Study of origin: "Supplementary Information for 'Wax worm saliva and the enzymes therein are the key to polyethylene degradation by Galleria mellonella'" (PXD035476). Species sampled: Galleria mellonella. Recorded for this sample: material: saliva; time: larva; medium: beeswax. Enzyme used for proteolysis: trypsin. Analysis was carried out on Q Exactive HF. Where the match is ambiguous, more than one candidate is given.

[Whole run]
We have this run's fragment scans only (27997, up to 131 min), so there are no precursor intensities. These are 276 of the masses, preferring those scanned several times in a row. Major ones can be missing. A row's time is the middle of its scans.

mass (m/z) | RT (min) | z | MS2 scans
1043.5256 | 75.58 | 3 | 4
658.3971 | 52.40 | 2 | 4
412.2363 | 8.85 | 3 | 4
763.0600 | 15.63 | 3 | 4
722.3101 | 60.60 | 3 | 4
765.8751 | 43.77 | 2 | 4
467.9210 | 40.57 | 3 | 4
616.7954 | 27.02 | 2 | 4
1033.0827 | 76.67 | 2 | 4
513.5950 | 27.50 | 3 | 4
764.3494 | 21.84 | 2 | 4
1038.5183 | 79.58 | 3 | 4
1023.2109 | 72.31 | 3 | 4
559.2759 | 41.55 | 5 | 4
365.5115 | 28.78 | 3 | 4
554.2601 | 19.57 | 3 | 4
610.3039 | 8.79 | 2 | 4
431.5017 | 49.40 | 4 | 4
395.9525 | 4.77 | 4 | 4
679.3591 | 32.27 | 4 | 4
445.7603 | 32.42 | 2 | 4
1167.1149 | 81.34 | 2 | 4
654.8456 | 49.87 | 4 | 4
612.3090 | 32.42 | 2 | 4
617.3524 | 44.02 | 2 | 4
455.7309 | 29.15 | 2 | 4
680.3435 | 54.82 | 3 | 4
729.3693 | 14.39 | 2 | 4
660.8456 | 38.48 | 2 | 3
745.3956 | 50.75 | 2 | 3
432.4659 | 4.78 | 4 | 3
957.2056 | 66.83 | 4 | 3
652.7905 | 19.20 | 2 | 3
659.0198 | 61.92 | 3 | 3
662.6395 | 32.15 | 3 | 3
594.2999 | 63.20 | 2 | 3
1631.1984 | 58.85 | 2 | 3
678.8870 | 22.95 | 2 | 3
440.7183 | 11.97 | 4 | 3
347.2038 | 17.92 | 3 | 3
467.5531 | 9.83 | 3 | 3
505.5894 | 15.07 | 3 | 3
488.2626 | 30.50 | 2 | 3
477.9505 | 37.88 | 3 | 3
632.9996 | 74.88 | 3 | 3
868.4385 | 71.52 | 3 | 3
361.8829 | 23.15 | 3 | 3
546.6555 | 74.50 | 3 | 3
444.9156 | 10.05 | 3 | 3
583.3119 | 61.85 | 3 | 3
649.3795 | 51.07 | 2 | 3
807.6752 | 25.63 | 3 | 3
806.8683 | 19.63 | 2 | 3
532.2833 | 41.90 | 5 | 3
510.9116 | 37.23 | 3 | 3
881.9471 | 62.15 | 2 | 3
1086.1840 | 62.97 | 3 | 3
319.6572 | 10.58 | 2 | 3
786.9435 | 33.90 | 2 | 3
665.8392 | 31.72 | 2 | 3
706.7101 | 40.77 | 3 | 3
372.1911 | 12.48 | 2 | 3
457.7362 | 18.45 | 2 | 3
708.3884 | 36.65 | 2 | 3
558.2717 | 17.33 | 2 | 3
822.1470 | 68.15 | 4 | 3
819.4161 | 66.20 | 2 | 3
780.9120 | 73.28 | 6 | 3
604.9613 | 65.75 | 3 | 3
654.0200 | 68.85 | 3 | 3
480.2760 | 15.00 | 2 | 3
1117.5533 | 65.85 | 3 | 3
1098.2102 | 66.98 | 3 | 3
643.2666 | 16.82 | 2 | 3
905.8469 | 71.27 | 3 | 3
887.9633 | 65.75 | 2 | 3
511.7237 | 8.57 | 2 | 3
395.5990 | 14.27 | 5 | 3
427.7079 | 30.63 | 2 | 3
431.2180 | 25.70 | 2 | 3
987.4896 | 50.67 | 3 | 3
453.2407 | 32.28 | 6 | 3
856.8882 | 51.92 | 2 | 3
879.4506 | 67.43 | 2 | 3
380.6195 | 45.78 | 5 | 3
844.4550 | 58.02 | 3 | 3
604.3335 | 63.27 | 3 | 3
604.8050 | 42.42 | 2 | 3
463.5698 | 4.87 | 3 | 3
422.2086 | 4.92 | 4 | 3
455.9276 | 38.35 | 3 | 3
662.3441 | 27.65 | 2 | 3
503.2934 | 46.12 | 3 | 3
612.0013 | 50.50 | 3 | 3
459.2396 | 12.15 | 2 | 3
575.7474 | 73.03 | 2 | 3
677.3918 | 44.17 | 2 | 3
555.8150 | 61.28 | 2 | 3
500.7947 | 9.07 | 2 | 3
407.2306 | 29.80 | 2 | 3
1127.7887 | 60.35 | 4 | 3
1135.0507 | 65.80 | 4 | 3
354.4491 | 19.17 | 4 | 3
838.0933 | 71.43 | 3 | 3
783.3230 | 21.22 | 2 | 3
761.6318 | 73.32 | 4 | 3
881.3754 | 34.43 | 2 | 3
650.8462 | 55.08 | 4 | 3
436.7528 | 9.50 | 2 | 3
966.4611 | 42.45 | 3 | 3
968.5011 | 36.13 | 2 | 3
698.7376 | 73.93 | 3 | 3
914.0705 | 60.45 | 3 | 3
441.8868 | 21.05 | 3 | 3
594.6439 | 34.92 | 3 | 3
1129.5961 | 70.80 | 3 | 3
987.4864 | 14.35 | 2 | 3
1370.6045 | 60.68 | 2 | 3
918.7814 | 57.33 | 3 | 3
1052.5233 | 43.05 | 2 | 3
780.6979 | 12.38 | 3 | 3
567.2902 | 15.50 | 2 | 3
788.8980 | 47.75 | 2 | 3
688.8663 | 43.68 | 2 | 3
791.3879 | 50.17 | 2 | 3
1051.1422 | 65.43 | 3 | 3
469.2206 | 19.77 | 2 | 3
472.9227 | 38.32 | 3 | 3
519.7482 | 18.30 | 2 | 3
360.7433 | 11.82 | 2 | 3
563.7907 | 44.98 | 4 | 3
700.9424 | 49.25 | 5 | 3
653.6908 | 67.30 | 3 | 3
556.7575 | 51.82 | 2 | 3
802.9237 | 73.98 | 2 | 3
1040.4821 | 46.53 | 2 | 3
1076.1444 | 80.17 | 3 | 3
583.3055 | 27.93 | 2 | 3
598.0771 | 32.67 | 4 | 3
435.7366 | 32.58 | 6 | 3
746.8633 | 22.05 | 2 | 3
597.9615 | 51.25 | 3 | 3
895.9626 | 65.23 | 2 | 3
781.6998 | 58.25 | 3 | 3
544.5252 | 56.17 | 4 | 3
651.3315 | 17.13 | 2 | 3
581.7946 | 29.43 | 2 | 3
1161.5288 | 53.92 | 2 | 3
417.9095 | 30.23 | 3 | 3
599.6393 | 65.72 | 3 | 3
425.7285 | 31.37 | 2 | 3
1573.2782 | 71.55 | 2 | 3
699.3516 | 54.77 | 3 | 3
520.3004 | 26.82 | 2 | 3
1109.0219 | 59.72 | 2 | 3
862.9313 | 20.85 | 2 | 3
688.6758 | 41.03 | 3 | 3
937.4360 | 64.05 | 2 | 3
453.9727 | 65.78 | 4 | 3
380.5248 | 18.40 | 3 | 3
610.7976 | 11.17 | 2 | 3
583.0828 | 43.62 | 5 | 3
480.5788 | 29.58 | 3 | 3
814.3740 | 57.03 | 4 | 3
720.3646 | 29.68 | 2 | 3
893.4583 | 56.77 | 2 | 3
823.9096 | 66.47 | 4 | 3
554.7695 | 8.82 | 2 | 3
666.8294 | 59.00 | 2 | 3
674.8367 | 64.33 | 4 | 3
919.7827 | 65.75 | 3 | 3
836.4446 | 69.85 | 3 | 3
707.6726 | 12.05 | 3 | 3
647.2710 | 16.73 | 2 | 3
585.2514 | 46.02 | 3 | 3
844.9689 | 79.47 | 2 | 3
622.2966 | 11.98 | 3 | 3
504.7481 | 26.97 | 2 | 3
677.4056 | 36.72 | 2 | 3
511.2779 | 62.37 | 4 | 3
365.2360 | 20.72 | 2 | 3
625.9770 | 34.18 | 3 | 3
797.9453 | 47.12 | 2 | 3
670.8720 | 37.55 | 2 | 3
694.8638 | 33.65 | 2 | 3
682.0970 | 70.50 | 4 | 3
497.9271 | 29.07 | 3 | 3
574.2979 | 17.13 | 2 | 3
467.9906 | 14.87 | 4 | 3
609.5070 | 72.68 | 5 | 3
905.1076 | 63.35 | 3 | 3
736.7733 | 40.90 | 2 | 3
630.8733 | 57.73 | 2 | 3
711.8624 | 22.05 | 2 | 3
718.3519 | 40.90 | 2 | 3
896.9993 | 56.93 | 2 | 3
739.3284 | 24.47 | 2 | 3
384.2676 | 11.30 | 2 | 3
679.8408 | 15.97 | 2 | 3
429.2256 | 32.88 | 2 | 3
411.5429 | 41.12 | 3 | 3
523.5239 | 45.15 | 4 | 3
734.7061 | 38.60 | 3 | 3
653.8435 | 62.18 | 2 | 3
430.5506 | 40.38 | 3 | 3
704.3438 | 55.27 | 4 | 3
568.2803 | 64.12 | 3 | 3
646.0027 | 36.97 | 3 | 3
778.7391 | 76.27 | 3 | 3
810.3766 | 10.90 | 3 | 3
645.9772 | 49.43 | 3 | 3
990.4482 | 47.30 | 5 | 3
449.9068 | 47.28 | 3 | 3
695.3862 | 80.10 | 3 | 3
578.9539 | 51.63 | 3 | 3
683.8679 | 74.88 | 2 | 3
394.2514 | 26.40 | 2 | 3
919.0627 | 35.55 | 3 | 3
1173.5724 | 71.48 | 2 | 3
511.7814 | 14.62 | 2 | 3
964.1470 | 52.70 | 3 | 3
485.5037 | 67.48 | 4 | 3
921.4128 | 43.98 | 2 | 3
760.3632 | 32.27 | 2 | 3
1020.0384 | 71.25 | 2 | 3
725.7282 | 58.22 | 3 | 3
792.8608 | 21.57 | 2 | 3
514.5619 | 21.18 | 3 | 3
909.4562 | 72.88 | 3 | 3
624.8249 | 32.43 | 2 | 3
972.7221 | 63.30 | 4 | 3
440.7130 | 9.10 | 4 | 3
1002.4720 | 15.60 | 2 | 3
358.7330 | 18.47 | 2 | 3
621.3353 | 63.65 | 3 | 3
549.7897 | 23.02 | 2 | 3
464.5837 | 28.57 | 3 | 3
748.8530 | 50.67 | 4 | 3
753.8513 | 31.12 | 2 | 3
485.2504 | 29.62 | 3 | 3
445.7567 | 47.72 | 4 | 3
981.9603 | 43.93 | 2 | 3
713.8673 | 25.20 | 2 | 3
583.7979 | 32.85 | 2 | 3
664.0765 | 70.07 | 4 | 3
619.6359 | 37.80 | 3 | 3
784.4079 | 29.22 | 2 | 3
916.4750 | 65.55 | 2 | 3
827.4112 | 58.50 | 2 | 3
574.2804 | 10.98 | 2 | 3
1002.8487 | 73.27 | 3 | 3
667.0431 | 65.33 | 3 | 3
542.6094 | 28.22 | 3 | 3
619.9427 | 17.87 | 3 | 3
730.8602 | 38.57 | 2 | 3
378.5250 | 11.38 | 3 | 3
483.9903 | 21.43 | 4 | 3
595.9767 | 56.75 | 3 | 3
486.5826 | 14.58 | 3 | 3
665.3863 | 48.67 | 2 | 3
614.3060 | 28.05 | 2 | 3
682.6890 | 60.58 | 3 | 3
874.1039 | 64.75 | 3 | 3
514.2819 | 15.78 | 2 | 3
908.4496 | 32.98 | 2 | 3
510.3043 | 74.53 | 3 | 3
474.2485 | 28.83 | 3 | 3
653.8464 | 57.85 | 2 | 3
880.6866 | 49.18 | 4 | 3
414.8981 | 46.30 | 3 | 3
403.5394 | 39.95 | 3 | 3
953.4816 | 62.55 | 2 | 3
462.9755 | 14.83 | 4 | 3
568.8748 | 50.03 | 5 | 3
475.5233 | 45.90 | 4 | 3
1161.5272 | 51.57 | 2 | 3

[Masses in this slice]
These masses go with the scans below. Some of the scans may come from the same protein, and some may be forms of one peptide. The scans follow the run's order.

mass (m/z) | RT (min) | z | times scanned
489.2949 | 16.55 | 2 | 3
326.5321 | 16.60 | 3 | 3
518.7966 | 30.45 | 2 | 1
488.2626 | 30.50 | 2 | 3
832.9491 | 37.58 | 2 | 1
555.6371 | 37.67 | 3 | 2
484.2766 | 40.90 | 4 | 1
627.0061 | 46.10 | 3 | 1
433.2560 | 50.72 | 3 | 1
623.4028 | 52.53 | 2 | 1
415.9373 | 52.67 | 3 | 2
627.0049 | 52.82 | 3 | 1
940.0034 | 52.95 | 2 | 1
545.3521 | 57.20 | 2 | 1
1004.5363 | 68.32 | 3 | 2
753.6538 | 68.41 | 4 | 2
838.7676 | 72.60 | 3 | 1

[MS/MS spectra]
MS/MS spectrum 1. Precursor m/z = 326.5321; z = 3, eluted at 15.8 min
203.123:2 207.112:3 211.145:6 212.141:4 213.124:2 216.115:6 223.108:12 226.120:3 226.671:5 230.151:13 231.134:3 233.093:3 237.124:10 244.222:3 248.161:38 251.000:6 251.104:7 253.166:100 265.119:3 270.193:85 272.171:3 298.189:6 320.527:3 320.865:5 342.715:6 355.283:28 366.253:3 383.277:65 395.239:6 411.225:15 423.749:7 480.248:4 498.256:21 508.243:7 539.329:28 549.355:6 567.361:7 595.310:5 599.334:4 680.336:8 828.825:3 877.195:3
Ions assigned:
ion	m/z
y2	248.161
y3	411.225
y4	498.256
y5	595.310
b2	270.193
b3	383.277
b5	567.361
y2-H2O	230.151
y2-NH3	231.134
y4-H2O	480.248
y7-H2O++	423.749
b2-NH3	253.166
b3-NH3	366.253
b5-H2O	549.355
a3	355.283
prec-H2O+++	320.527
LP internal	211.145
SY-CO internal	223.108
SY-H2O internal	233.093
YT-CO internal	237.124
SY internal	251.104
YT internal	265.119
Interpretation: LRLPSYTK [almost certain, 99%]

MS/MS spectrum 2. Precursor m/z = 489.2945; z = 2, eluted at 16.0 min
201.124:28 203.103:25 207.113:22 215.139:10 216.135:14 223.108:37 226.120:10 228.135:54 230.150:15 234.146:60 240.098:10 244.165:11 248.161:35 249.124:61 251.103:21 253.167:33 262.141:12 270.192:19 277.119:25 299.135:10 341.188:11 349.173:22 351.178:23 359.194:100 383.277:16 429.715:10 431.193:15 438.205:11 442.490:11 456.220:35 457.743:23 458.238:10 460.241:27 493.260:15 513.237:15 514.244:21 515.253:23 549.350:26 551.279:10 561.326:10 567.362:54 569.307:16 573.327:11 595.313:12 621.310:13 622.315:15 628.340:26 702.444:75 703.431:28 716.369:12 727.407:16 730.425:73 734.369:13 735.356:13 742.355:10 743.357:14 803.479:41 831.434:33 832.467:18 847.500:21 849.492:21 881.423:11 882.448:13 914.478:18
Same neutral mass as scan 1, in a different charge state and at about the same time. Recurring here: that scan's b2, b3, b5, y2 and y5.
Ions assigned:
ion	m/z
y2	248.161
y5	595.313
b2	270.192
b3	383.277
b5	567.362
b6	730.425
y2-H2O	230.150
b2-NH3	253.167
b5-H2O	549.350
Interpretation: LRLPSYTK [highly likely, 85%]; alternatively other [less likely, 15%]

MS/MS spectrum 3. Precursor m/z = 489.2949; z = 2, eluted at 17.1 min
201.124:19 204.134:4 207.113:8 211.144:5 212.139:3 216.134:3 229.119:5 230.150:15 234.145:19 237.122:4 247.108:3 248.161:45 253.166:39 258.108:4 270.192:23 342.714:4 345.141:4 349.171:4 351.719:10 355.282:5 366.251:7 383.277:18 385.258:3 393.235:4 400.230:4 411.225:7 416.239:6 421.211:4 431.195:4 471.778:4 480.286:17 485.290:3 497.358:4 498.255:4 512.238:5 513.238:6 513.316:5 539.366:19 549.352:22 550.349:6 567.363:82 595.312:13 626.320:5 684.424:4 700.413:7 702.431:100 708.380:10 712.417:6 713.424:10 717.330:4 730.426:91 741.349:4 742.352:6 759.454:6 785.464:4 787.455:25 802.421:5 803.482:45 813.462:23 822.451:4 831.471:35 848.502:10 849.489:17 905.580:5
Same neutral mass as scan 1, in a different charge state. The peaks in common include that scan's b2, b3, b5, y2, y3, y4 and y5.
Ions assigned:
ion	m/z
y2	248.161
y3	411.225
y4	498.255
y5	595.312
b2	270.192
b3	383.277
b5	567.363
b6	730.426
b7	831.471
b7++	416.239
y2-H2O	230.150
b2-NH3	253.166
b3-NH3	366.251
b5-H2O	549.352
b6-H2O	712.417
b7-H2O	813.462
a3	355.282
a5	539.366
a6	702.431
a7	803.482
prec-H2O++	480.286
LP internal	211.144
Interpretation: LRLPSYTK [almost certain, 99%]

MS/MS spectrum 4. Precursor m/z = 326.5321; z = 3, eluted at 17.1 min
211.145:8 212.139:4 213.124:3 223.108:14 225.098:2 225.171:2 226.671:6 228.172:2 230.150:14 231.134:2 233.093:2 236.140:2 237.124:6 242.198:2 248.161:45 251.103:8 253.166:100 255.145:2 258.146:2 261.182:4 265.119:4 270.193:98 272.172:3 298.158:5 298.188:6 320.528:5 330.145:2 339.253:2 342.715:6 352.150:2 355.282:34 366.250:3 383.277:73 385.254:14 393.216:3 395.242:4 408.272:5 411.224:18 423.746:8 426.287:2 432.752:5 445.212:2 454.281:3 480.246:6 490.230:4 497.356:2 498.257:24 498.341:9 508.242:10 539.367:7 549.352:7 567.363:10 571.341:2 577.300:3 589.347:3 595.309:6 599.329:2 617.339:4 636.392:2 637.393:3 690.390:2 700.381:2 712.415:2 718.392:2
The same precursor as scan 1. The peaks in common include that scan's b2, b3, b5, y2, y3, y4 and y5.
Ions assigned:
ion	m/z
y2	248.161
y3	411.224
y4	498.257
y5	595.309
y5++	298.158
y7++	432.752
b2	270.193
b3	383.277
b5	567.363
y2-H2O	230.150
y2-NH3	231.134
y3-H2O	393.216
y4-H2O	480.246
y5-H2O	577.300
y7-H2O++	423.746
b2-NH3	253.166
b3-NH3	366.250
b5-H2O	549.352
b6-H2O	712.415
a2	242.198
a3	355.282
a5	539.367
prec-H2O+++	320.528
LP internal	211.145
SY-CO internal	223.108
SY-H2O internal	233.093
YT-CO internal	237.124
SY internal	251.103
YT internal	265.119
SYT internal	352.150
RLPS internal	454.281
Interpretation: LRLPSYTK [almost certain, 99%]

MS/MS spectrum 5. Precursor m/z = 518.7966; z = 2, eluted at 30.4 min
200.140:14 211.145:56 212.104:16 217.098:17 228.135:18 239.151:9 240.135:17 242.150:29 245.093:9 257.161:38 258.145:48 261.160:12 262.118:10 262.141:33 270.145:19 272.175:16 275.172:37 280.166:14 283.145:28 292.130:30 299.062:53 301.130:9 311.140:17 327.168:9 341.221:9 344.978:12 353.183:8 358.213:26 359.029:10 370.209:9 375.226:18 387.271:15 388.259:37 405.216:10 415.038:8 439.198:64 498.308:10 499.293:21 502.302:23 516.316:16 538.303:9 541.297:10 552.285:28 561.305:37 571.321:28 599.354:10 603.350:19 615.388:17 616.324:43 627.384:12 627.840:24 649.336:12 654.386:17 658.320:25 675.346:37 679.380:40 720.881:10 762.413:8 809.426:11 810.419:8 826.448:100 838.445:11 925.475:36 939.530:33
Ions assigned:
ion	m/z
y2	275.172
y3	388.259
y4	516.316
y5	679.380
y6	826.448
y7	939.530
b2	211.145
b3	358.213
b5	649.336
b6	762.413
y2-H2O	257.161
y2-NH3	258.145
y4-H2O	498.308
y4-NH3	499.293
y6-NH3	809.426
y6-NH3++	405.216
QLQ internal	370.209
FYQ internal	439.198
IFYQ internal	552.285
Interpretation: PIFYQLQK [almost certain, 99%]

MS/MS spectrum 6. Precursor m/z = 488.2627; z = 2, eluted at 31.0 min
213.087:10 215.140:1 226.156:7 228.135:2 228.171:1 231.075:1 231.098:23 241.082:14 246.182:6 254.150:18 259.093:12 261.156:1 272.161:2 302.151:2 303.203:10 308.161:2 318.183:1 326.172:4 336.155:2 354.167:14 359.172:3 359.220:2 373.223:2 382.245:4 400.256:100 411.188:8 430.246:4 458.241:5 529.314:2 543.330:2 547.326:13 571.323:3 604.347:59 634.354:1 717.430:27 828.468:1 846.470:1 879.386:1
Ions assigned:
ion	m/z
y2	246.182
y3	303.203
y4	400.256
y5	547.326
y6	604.347
y7	717.430
y7++	359.220
y8	846.470
b2	259.093
y2-H2O	228.171
y4-H2O	382.245
y8-H2O	828.468
b2-H2O	241.082
b3-H2O	354.167
b4-H2O	411.188
a2	231.098
PGV internal	254.150
GFP internal	302.151
LGF internal	318.183
GFPG internal	359.172
Interpretation: EELGFPGVK [almost certain, 99%]

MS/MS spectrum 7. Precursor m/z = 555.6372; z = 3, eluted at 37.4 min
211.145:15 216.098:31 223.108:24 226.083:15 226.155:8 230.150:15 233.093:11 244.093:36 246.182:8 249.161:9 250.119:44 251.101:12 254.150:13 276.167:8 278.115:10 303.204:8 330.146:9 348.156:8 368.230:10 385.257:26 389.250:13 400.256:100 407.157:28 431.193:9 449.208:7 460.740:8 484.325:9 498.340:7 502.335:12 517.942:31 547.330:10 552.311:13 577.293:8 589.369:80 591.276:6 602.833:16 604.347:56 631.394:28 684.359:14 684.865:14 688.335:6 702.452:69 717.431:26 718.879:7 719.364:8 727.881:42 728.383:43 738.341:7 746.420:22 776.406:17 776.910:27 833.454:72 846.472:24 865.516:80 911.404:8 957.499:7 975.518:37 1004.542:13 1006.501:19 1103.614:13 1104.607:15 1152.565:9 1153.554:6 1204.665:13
Compared with scan 6, the neutral mass is about 689.38 Da heavier. The peaks in common include that scan's y2, y3, y4, y5, y6, y7 and y8.
Ions assigned:
ion	m/z
y2	246.182
y3	303.204
y4	400.256
y5	547.330
y6	604.347
y7	717.431
y8	846.472
y9	975.518
y10	1103.614
y10++	552.311
y11	1204.665
y11++	602.833
y12++	684.359
y13++	727.881
y14++	776.406
y14+++	517.942
b2	211.145
y9-H2O	957.499
y13-H2O++	718.879
y13-NH3++	719.364
PGV internal	254.150
PSY-H2O internal	330.146
PSY internal	348.156
PSYT internal	449.208
y12++ 13C	684.865
y13++ 13C	728.383
y14++ 13C	776.910
Interpretation: LPSYTKEELGFPGVK [almost certain, 99%]
Likely co-fragmented peptide: NEYISILTR (2+, m/z 554.80): b2 244.093, y2 276.167, y3 389.250, b3 407.157, y4 502.335, y5 589.369, y6 702.452, y7 865.516

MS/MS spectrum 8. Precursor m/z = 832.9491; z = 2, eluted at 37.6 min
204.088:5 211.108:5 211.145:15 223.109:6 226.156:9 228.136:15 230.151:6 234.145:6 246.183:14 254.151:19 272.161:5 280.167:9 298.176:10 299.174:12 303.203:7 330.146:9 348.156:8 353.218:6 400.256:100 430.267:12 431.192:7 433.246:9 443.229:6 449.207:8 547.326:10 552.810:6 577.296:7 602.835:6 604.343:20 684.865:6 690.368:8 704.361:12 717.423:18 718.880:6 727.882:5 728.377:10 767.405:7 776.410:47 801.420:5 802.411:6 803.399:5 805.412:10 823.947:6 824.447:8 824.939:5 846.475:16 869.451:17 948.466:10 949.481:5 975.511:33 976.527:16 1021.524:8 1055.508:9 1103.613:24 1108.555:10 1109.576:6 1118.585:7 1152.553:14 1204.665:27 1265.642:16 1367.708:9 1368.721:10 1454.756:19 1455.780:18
Same neutral mass as scan 7, in a different charge state and at about the same time. Shared peaks include that scan's y7, y8, y9, y10, y11, y11++, y13++ and y14++.
Ions assigned:
ion	m/z
y2	246.183
y3	303.203
y4	400.256
y5	547.326
y6	604.343
y7	717.423
y8	846.475
y9	975.511
y10	1103.613
y11	1204.665
y11++	602.835
y12	1367.708
y13	1454.756
y13++	727.882
y14++	776.410
b2	211.145
b3	298.176
b8	948.466
b10	1118.585
b11	1265.642
y13-H2O++	718.880
y14-H2O++	767.405
b3-H2O	280.167
b4-H2O	443.229
b7-H2O	801.420
b7-NH3	802.411
prec-H2O++	823.947
prec-NH3++	824.447
TK internal	230.151
PGV internal	254.151
PSY-H2O internal	330.146
PSY internal	348.156
PSYT internal	449.207
PSYTK internal	577.296
y12 13C	1368.721
Interpretation: LPSYTKEELGFPGVK [almost certain, 99%]

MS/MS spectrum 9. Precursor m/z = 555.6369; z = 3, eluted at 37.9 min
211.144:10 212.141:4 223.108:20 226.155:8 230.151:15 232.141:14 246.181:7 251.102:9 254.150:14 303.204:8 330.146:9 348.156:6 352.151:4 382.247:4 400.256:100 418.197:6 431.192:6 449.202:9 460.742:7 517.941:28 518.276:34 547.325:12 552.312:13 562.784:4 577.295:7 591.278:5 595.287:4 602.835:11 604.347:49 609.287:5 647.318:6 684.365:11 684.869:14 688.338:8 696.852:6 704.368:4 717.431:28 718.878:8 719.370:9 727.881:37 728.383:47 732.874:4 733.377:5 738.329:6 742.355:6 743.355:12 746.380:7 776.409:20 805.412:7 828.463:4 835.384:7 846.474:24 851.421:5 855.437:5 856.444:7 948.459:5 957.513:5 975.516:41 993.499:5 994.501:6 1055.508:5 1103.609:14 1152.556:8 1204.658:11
Same precursor as scan 7. The peaks in common include that scan's y10, y10++, y11, y11++, y12++, y13++, y14++ and y14+++.
Ions assigned:
ion	m/z
y2	246.181
y3	303.204
y4	400.256
y5	547.325
y6	604.347
y7	717.431
y8	846.474
y9	975.516
y10	1103.609
y10++	552.312
y11	1204.658
y11++	602.835
y12++	684.365
y13++	727.881
y14++	776.409
y14+++	517.941
b2	211.144
y4-H2O	382.247
y8-H2O	828.463
y9-H2O	957.513
y13-H2O++	718.878
y13-NH3++	719.370
TK-H2O internal	212.141
SY-CO internal	223.108
TK internal	230.151
SY internal	251.102
PGV internal	254.150
PSY-H2O internal	330.146
PSY internal	348.156
SYT internal	352.151
PSYT internal	449.202
PSYTK internal	577.295
y14+++ 13C	518.276
y12++ 13C	684.869
y13++ 13C	728.383
Interpretation: LPSYTKEELGFPGVK [almost certain, 99%]

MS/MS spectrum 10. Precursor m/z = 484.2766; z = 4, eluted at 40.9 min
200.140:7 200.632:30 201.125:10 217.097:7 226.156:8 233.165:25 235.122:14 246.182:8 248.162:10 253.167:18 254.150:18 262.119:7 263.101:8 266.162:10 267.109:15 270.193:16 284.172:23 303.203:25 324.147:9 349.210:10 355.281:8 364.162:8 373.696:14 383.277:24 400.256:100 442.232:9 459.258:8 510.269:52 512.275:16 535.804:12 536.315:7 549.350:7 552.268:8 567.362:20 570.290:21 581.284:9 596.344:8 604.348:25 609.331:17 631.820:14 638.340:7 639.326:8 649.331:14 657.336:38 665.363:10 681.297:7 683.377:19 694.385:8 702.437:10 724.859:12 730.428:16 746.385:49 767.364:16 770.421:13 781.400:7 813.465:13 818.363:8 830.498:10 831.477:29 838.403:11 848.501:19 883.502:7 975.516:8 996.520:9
Compared with scan 7, this peptide measures about 269.19 Da heavier. Recurring here: scan 7's y2, y3, y4, y6 and y9.
Ions assigned:
ion	m/z
y2	246.182
y3	303.203
y4	400.256
y4++	200.632
y6	604.348
y9	975.516
b2	270.193
b3	383.277
b5	567.362
b6	730.428
b7	831.477
b10++	609.331
b12++	694.385
b2-NH3	253.167
b5-H2O	549.350
b7-H2O	813.465
b9-H2O++	535.804
a3	355.281
PGV internal	254.150
Interpretation: LRLPSYTKEELGFPGVK [almost certain, 99%]
Likely co-fragmented peptide: LFNLWHEHLPHYTTK (4+, m/z 484.75): y2 248.162, y3 349.210, y4 512.275, y5 649.331, y6 746.385

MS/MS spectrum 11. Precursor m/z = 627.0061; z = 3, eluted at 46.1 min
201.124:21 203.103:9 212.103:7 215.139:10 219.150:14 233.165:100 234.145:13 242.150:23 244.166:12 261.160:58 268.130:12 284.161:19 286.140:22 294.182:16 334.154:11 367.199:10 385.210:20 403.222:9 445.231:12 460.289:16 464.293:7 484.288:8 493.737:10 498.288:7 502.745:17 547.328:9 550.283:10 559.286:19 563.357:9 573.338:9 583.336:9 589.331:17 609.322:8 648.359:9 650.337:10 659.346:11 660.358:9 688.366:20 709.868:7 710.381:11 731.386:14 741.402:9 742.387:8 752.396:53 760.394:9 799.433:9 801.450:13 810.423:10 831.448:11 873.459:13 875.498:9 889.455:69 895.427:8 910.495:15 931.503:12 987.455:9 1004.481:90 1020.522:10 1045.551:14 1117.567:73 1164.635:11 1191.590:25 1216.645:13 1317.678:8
Ions assigned:
ion	m/z
y4	460.289
y5	589.331
y6	752.396
y7	889.455
y7++	445.231
y8	1004.481
y8++	502.745
y9	1117.567
y9++	559.286
y10	1216.645
y11	1317.678
y11++	659.346
y12++	709.868
y13++	760.394
b2	261.160
y8-NH3	987.455
y8-H2O++	493.737
y9-H2O++	550.283
y11-H2O++	650.337
a2	233.165
VT internal	201.124
TT internal	203.103
VTTT internal	403.222
Interpretation: LFVTTTVLDHYETALR [almost certain, 99%]

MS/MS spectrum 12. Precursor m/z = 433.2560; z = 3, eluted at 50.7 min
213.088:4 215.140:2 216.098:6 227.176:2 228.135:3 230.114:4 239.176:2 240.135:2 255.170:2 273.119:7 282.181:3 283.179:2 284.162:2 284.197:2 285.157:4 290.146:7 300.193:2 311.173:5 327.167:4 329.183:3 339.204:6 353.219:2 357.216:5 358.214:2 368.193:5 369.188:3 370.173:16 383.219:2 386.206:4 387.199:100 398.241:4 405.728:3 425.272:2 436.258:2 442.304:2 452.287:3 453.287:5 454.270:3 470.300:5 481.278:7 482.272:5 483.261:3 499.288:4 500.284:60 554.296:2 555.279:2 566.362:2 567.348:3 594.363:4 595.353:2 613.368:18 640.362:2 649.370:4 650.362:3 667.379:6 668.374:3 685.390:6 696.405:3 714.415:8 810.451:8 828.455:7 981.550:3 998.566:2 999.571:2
Ions assigned:
ion	m/z
y2	290.146
y3	387.199
y4	500.284
y5	613.368
y6	714.415
y7	828.455
y9	998.566
b3	300.193
b4	357.216
b5	470.300
b7	685.390
y2-NH3	273.119
y3-H2O	369.188
y3-NH3	370.173
y4-H2O	482.272
y4-NH3	483.261
y5-H2O	595.353
y6-H2O	696.405
y7-H2O	810.451
y7-H2O++	405.728
b3-H2O	282.181
b4-H2O	339.204
b5-H2O	452.287
b7-H2O	667.379
a5	442.304
PD internal	213.088
TL internal	215.140
NT internal	216.098
LI internal	227.176
LN internal	228.135
LGL internal	284.197
GLN internal	285.157
LNT-H2O internal	311.173
LNT internal	329.183
GLNT internal	386.206
LGLN internal	398.241
y9 13C	999.571
Interpretation: SVLGLNTLIPDR [almost certain, 99%]

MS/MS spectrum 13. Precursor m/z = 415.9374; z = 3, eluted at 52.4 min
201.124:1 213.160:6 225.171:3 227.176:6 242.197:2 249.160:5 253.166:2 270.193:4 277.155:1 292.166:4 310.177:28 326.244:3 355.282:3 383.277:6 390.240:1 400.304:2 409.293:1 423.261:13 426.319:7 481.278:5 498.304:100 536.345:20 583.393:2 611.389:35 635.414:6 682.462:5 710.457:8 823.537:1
Ions assigned:
ion	m/z
y2	310.177
y3	423.261
y4	536.345
y5	635.414
b2	270.193
b3	383.277
b4	498.304
b5	611.389
b6	710.457
b7	823.537
y2-H2O	292.166
b2-NH3	253.166
b4-NH3	481.278
a2	242.197
a3	355.282
a5	583.393
a6	682.462
IV internal	213.160
LL internal	227.176
LY-CO internal	249.160
LY internal	277.155
IVL internal	326.244
LLY internal	390.240
Interpretation: RLLDIVLLYK [almost certain, 99%]

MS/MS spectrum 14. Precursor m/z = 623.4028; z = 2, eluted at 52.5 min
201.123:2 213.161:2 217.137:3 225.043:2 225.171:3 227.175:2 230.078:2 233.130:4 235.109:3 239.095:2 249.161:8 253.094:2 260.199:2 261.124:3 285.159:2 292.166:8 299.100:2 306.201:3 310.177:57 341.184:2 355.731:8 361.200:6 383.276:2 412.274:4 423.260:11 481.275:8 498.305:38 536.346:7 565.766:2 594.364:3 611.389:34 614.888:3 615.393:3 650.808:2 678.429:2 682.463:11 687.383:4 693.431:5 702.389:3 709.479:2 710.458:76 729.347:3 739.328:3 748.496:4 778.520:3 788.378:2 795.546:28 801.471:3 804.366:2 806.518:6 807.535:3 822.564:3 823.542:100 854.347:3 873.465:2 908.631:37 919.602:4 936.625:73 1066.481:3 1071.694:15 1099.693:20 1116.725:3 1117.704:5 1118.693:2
Same neutral mass as scan 13, in a different charge state and at about the same time. Recurring here: scan 13's b3, b4, b5, b6, b7, y2, y3 and y4.
Ions assigned:
ion	m/z
y2	310.177
y3	423.260
y4	536.346
y6	748.496
b3	383.276
b4	498.305
b5	611.389
b5++	306.201
b6	710.458
b6++	355.731
b7	823.542
b7++	412.274
b8	936.625
b9	1099.693
y2-H2O	292.166
y9-H2O	1071.694
b4-NH3	481.275
b5-NH3	594.364
b6-NH3	693.431
b7-NH3	806.518
b8-NH3	919.602
a6	682.463
a7	795.546
a8	908.631
prec-NH3++	614.888
IV internal	213.161
LL internal	227.175
prec-NH3++ 13C	615.393
Interpretation: RLLDIVLLYK [almost certain, 99%]

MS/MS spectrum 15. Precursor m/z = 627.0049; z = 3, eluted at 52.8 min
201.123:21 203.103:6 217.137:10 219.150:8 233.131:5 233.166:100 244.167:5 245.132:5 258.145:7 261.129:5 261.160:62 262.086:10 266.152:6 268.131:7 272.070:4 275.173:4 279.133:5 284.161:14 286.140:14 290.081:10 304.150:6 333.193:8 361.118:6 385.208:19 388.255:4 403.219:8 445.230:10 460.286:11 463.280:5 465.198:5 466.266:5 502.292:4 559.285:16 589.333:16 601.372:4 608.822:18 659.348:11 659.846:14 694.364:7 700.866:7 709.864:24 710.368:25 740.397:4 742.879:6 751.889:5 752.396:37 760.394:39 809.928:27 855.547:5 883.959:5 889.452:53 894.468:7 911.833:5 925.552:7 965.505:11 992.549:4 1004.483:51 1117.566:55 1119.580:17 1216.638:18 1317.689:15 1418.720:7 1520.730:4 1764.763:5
The same precursor as scan 11, but 7 min later. The peaks in common include scan 11's y8, y9, y9++, y10, y11, y11++, y12++ and y13++.
Ions assigned:
ion	m/z
y4	460.286
y5	589.333
y6	752.396
y7	889.452
y7++	445.230
y8	1004.483
y9	1117.566
y9++	559.285
y10	1216.638
y10++	608.822
y11	1317.689
y11++	659.348
y12	1418.720
y12++	709.864
y13++	760.394
y14++	809.928
b2	261.160
b12++	710.368
y12-H2O++	700.866
b13-H2O++	751.889
a2	233.166
VT internal	201.123
TT internal	203.103
TTT-H2O internal	286.140
TTT internal	304.150
VTTT internal	403.219
YETA internal	465.198
y11++ 13C	659.846
Interpretation: LFVTTTVLDHYETALR [almost certain, 99%]

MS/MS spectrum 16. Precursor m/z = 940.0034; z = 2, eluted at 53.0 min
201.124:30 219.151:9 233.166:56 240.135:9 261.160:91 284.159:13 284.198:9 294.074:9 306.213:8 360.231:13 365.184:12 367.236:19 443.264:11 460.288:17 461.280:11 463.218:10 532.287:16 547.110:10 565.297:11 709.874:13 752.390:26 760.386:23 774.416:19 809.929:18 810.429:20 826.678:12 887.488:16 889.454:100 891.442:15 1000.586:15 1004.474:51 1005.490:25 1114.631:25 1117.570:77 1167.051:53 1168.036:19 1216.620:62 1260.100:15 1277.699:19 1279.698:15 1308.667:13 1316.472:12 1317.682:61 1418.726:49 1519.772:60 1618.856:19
The same neutral mass as scan 15, in a different charge state and at about the same time. The peaks in common include scan 15's y8, y9, y10, y11, y12, y12++, y13++ and y14++.
Ions assigned:
ion	m/z
y4	460.288
y6	752.390
y7	889.454
y8	1004.474
y9	1117.570
y10	1216.620
y11	1317.682
y12	1418.726
y12++	709.874
y13	1519.772
y13++	760.386
y14	1618.856
y14++	809.929
b2	261.160
b3	360.231
b4	461.280
b4-H2O	443.264
a2	233.166
VT internal	201.124
y14++ 13C	810.429
Interpretation: LFVTTTVLDHYETALR [almost certain, 99%]

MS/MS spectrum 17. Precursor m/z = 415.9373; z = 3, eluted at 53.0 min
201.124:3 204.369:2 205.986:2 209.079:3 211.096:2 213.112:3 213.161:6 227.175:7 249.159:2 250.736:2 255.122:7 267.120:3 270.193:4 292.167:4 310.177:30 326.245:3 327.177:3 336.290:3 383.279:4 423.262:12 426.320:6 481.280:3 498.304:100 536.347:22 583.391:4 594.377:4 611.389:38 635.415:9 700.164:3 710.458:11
Same precursor as scan 13. Recurring here: that scan's b3, b4, b5, b6, y2, y3, y4 and y5.
Ions assigned:
ion	m/z
y2	310.177
y3	423.262
y4	536.347
y5	635.415
b2	270.193
b3	383.279
b4	498.304
b5	611.389
b6	710.458
y2-H2O	292.167
b4-NH3	481.280
a5	583.391
IV internal	213.161
LL internal	227.175
IVL internal	326.245
Interpretation: RLLDIVLLYK [almost certain, 99%]

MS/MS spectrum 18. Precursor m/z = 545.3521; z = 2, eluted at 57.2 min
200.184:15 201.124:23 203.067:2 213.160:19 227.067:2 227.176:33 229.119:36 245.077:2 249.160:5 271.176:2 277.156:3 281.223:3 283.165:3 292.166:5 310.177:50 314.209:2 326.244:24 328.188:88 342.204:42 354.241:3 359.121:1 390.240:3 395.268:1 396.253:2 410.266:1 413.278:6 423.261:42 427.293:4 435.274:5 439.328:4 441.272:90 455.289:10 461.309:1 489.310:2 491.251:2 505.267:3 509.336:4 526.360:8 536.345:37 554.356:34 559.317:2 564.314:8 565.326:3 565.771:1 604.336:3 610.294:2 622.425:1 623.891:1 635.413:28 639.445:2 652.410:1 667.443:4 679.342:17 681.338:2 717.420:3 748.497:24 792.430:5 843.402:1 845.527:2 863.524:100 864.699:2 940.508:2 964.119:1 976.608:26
Compared with scan 17, the neutral mass is about 156.10 Da lighter. Shared peaks include scan 17's y2, y3, y4 and y5. Moved by the same mass: scan 17's b3 to 227.176 (b2 here), b4 to 342.204 (b3 here), b5 to 455.289 (b4 here), b6 to 554.356 (b5 here).
Ions assigned:
ion	m/z
y2	310.177
y3	423.261
y4	536.345
y5	635.413
y6	748.497
y7	863.524
y8	976.608
b2	227.176
b3	342.204
b4	455.289
b5	554.356
b6	667.443
y2-H2O	292.166
a3	314.209
a4	427.293
a5	526.360
a6	639.445
LD-CO internal	201.124
IV internal	213.160
LD internal	229.119
LY-CO internal	249.160
LY internal	277.156
IVL internal	326.244
DIV internal	328.188
LLY internal	390.240
IVLL internal	439.328
LDIV internal	441.272
VLLY internal	489.310
Interpretation: LLDIVLLYK [almost certain, 99%]
Likely co-fragmented peptide: EKHPSVLSDQDFIDEFLR (4+, m/z 544.53): y3 435.274, y4 564.314, y5 679.342, y6 792.430

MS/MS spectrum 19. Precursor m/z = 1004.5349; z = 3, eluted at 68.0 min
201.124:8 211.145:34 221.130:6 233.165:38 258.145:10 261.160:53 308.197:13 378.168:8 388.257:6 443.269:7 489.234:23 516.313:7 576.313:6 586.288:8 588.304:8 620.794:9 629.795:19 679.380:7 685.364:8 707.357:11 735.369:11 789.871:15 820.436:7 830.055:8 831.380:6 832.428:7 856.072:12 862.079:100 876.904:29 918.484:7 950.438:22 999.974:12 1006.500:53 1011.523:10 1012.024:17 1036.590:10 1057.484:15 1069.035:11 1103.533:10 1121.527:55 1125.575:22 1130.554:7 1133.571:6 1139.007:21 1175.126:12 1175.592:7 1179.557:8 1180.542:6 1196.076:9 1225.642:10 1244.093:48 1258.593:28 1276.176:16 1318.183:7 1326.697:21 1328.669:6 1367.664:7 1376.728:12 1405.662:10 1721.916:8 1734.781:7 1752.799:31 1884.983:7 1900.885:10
Relative to scan 11, this peptide measures about 1132.59 Da heavier. The peaks in common include that scan's b2. Moved by the same mass, divided by the ion's charge: that scan's y5 to 1721.916 (y14 here), y6 to 1884.983 (y15 here), y7++ to 1011.523 (y16++ here), y8++ to 1069.035 (y17++ here), y9++ to 1125.575 (y18++ here).
Ions assigned:
ion	m/z
y3	388.257
y4	516.313
y5	679.380
y8	1036.590
y9++	576.313
y14	1721.916
y15	1884.983
y16++	1011.523
y17++	1069.035
y18++	1125.575
y19++	1175.126
y20++	1225.642
y21++	1276.176
y22++	1326.697
b2	261.160
y2-NH3	258.145
y22-NH3++	1318.183
b4-H2O	443.269
a2	233.165
y16++ 13C	1012.024
Interpretation: LFVTTTVLDHYETALRDPIFYQLQK [almost certain, 99%]

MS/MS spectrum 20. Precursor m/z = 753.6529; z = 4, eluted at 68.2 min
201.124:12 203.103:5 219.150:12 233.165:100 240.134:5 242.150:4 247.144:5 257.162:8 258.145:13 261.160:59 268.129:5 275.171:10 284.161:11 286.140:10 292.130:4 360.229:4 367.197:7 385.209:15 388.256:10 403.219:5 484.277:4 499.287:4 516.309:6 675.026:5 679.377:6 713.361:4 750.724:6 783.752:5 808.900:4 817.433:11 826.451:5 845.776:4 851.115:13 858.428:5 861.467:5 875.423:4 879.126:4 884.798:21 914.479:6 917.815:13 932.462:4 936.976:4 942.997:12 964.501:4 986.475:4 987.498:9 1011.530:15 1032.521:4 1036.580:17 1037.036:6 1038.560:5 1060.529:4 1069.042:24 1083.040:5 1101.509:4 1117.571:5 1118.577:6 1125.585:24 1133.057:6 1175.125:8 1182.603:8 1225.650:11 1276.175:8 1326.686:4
The same neutral mass as scan 19, at another charge and at about the same time. The peaks in common include that scan's y8, y16++, y17++, y18++, y19++, y20++, y21++ and y22++.
Ions assigned:
ion	m/z
y2	275.171
y3	388.256
y4	516.309
y5	679.377
y6	826.451
y8	1036.580
y14++	861.467
y15++	942.997
y16++	1011.530
y17++	1069.042
y18++	1125.585
y18+++	750.724
y19++	1175.125
y19+++	783.752
y20++	1225.650
y20+++	817.433
y21++	1276.175
y21+++	851.115
y22++	1326.686
y22+++	884.798
y23+++	917.815
b2	261.160
b3	360.229
b18++	1037.036
y2-H2O	257.162
y2-NH3	258.145
y4-NH3	499.287
y17-NH3++	1060.529
a2	233.165
VT internal	201.124
TT internal	203.103
FV-CO internal	219.150
QL internal	242.150
FV internal	247.144
YQ internal	292.130
VTTT internal	403.219
Interpretation: LFVTTTVLDHYETALRDPIFYQLQK [almost certain, 99%]

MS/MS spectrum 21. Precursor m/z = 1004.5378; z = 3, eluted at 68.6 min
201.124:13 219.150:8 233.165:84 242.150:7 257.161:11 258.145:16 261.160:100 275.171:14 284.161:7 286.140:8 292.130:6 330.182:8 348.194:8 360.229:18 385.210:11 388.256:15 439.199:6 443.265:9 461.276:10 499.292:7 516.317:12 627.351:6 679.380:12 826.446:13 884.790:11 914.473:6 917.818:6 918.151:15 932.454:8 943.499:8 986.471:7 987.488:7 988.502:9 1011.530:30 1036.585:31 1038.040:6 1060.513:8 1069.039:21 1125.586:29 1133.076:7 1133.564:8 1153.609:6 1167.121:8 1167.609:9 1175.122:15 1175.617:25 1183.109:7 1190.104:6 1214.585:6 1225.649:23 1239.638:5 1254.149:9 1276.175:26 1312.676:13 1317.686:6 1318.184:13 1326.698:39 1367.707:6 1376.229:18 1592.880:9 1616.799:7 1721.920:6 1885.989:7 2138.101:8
Same precursor as scan 19. The peaks in common include that scan's y14, y16++, y17++, y18++, y19++, y20++, y21++ and y22++.
Ions assigned:
ion	m/z
y2	275.171
y3	388.256
y4	516.317
y5	679.380
y6	826.446
y8	1036.585
y13	1592.880
y14	1721.920
y16++	1011.530
y17++	1069.039
y18++	1125.586
y19++	1175.122
y20++	1225.649
y21++	1276.175
y22++	1326.698
y22+++	884.790
y23++	1376.229
y23+++	917.818
b2	261.160
b3	360.229
b4	461.276
b17++	988.502
b20++	1167.121
b22++	1312.676
y2-H2O	257.161
y2-NH3	258.145
y4-NH3	499.292
y22-H2O++	1317.686
y22-NH3++	1318.184
y23-NH3++	1367.707
b4-H2O	443.265
b21-H2O++	1239.638
a2	233.165
VT internal	201.124
QL internal	242.150
YQ internal	292.130
FVT-H2O internal	330.182
FVT internal	348.194
FYQ internal	439.199
y23+++ 13C	918.151
y19++ 13C	1175.617
Interpretation: LFVTTTVLDHYETALRDPIFYQLQK [almost certain, 99%]

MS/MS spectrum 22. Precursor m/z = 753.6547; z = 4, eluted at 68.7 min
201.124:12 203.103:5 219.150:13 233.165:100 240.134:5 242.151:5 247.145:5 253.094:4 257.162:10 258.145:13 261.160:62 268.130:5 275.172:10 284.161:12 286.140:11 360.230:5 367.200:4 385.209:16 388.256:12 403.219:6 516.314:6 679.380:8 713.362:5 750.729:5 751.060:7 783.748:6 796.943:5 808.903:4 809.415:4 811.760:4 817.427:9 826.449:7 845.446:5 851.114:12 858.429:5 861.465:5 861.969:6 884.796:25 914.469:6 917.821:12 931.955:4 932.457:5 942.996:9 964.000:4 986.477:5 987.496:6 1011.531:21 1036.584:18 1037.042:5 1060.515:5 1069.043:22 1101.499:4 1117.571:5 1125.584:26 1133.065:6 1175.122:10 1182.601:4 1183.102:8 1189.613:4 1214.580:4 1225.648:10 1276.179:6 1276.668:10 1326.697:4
Same neutral mass as scan 21, in a different charge state and at about the same time. The peaks in common include scan 21's y17++, y18++, y19++, y20++, y21++, y22++, y22+++ and y23+++.
Ions assigned:
ion	m/z
y2	275.172
y3	388.256
y4	516.314
y5	679.380
y6	826.449
y8	1036.584
y13++	796.943
y14++	861.465
y15++	942.996
y16++	1011.531
y17++	1069.043
y18++	1125.584
y18+++	750.729
y19++	1175.122
y19+++	783.748
y20++	1225.648
y20+++	817.427
y21++	1276.179
y21+++	851.114
y22++	1326.697
y22+++	884.796
y23+++	917.821
b2	261.160
b3	360.230
b18++	1037.042
y2-H2O	257.162
y2-NH3	258.145
y6-NH3	809.415
a2	233.165
VT internal	201.124
TT internal	203.103
FV-CO internal	219.150
QL internal	242.151
FV internal	247.145
DH internal	253.094
VTTT internal	403.219
y18+++ 13C	751.060
y14++ 13C	861.969
Interpretation: LFVTTTVLDHYETALRDPIFYQLQK [almost certain, 99%]

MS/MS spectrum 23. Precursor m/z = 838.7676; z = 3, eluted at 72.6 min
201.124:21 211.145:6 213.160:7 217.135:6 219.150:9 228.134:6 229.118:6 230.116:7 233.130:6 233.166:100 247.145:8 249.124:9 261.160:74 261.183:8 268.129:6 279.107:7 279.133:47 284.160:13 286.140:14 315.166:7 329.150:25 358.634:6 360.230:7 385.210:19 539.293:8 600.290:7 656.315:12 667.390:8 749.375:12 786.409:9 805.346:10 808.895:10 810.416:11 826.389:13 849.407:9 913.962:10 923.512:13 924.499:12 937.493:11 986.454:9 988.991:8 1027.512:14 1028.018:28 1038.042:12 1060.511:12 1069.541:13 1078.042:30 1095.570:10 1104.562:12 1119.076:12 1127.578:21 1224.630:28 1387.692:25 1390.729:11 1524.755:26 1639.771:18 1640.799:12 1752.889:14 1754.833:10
Compared with scan 20, this peptide measures about 497.30 Da lighter. Recurring here: scan 20's b2 and b3. Shifted by that mass, divided by the ion's charge: scan 20's y6 to 329.150 (y2 here), y21++ to 1027.512 (y17++ here), y22++ to 1078.042 (y18++ here).
Ions assigned:
ion	m/z
y2	329.150
y4	539.293
y6	810.416
y7	923.512
y10	1224.630
y11	1387.692
y12	1524.755
y13	1639.771
y17++	1027.512
y18++	1078.042
y19++	1127.578
b2	261.160
b3	360.230
y18-NH3++	1069.541
y19-NH3++	1119.076
a2	233.166
VT internal	201.124
PI internal	211.145
VL internal	213.160
FV-CO internal	219.150
LD internal	229.118
FV internal	247.145
y17++ 13C	1028.018
Interpretation: LFVTTTVLDHYETALRDPIFY [almost certain, 99%]

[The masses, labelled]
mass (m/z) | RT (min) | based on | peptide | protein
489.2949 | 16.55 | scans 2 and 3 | LRLPSYTK | Basic juvenile hormone-suppressible protein 2-like (A0A6J1WMG8)
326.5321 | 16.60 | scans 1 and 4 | LRLPSYTK | Basic juvenile hormone-suppressible protein 2-like (A0A6J1WMG8)
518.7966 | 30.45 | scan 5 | PIFYQLQK | Basic juvenile hormone-suppressible protein 2-like (A0A6J1WMG8)
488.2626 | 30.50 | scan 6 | EELGFPGVK | Basic juvenile hormone-suppressible protein 2-like (A0A6J1WMG8)
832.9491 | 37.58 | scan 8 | LPSYTKEELGFPGVK | Basic juvenile hormone-suppressible protein 2-like (A0A6J1WMG8)
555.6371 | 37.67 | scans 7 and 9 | LPSYTKEELGFPGVK | Basic juvenile hormone-suppressible protein 2-like (A0A6J1WMG8)
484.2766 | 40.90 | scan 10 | LRLPSYTKEELGFPGVK | Basic juvenile hormone-suppressible protein 2-like (A0A6J1WMG8)
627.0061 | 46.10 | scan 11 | LFVTTTVLDHYETALR | Basic juvenile hormone-suppressible protein 2-like (A0A6J1WMG8)
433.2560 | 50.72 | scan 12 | SVLGLNTLIPDR | Basic juvenile hormone-suppressible protein 2-like (A0A6J1WMG8)
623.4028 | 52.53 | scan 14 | RLLDIVLLYK | Basic juvenile hormone-suppressible protein 2-like (A0A6J1WMG8)
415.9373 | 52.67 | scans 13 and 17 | RLLDIVLLYK | Basic juvenile hormone-suppressible protein 2-like (A0A6J1WMG8)
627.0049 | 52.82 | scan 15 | LFVTTTVLDHYETALR | Basic juvenile hormone-suppressible protein 2-like (A0A6J1WMG8)
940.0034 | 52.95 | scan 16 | LFVTTTVLDHYETALR | Basic juvenile hormone-suppressible protein 2-like (A0A6J1WMG8)
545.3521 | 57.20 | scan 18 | LLDIVLLYK | Basic juvenile hormone-suppressible protein 2-like (A0A6J1WMG8)
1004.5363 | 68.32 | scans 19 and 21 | LFVTTTVLDHYETALRDPIFYQLQK | Basic juvenile hormone-suppressible protein 2-like (A0A6J1WMG8)
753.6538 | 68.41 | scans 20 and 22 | LFVTTTVLDHYETALRDPIFYQLQK | Basic juvenile hormone-suppressible protein 2-like (A0A6J1WMG8)
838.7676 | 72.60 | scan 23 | LFVTTTVLDHYETALRDPIFY | Basic juvenile hormone-suppressible protein 2-like (A0A6J1WMG8)

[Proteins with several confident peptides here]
- Scans 1, 2, 3, 4, 5, 6, 7, 8, 9, 10, 11, 12, 13, 14, 15, 16, 17, 18, 19, 20, 21, 22 and 23: 11 peptides of Basic juvenile hormone-suppressible protein 2-like (LOC113516016, A0A6J1WMG8). These scans cover residues 400-463 of its 754 residues.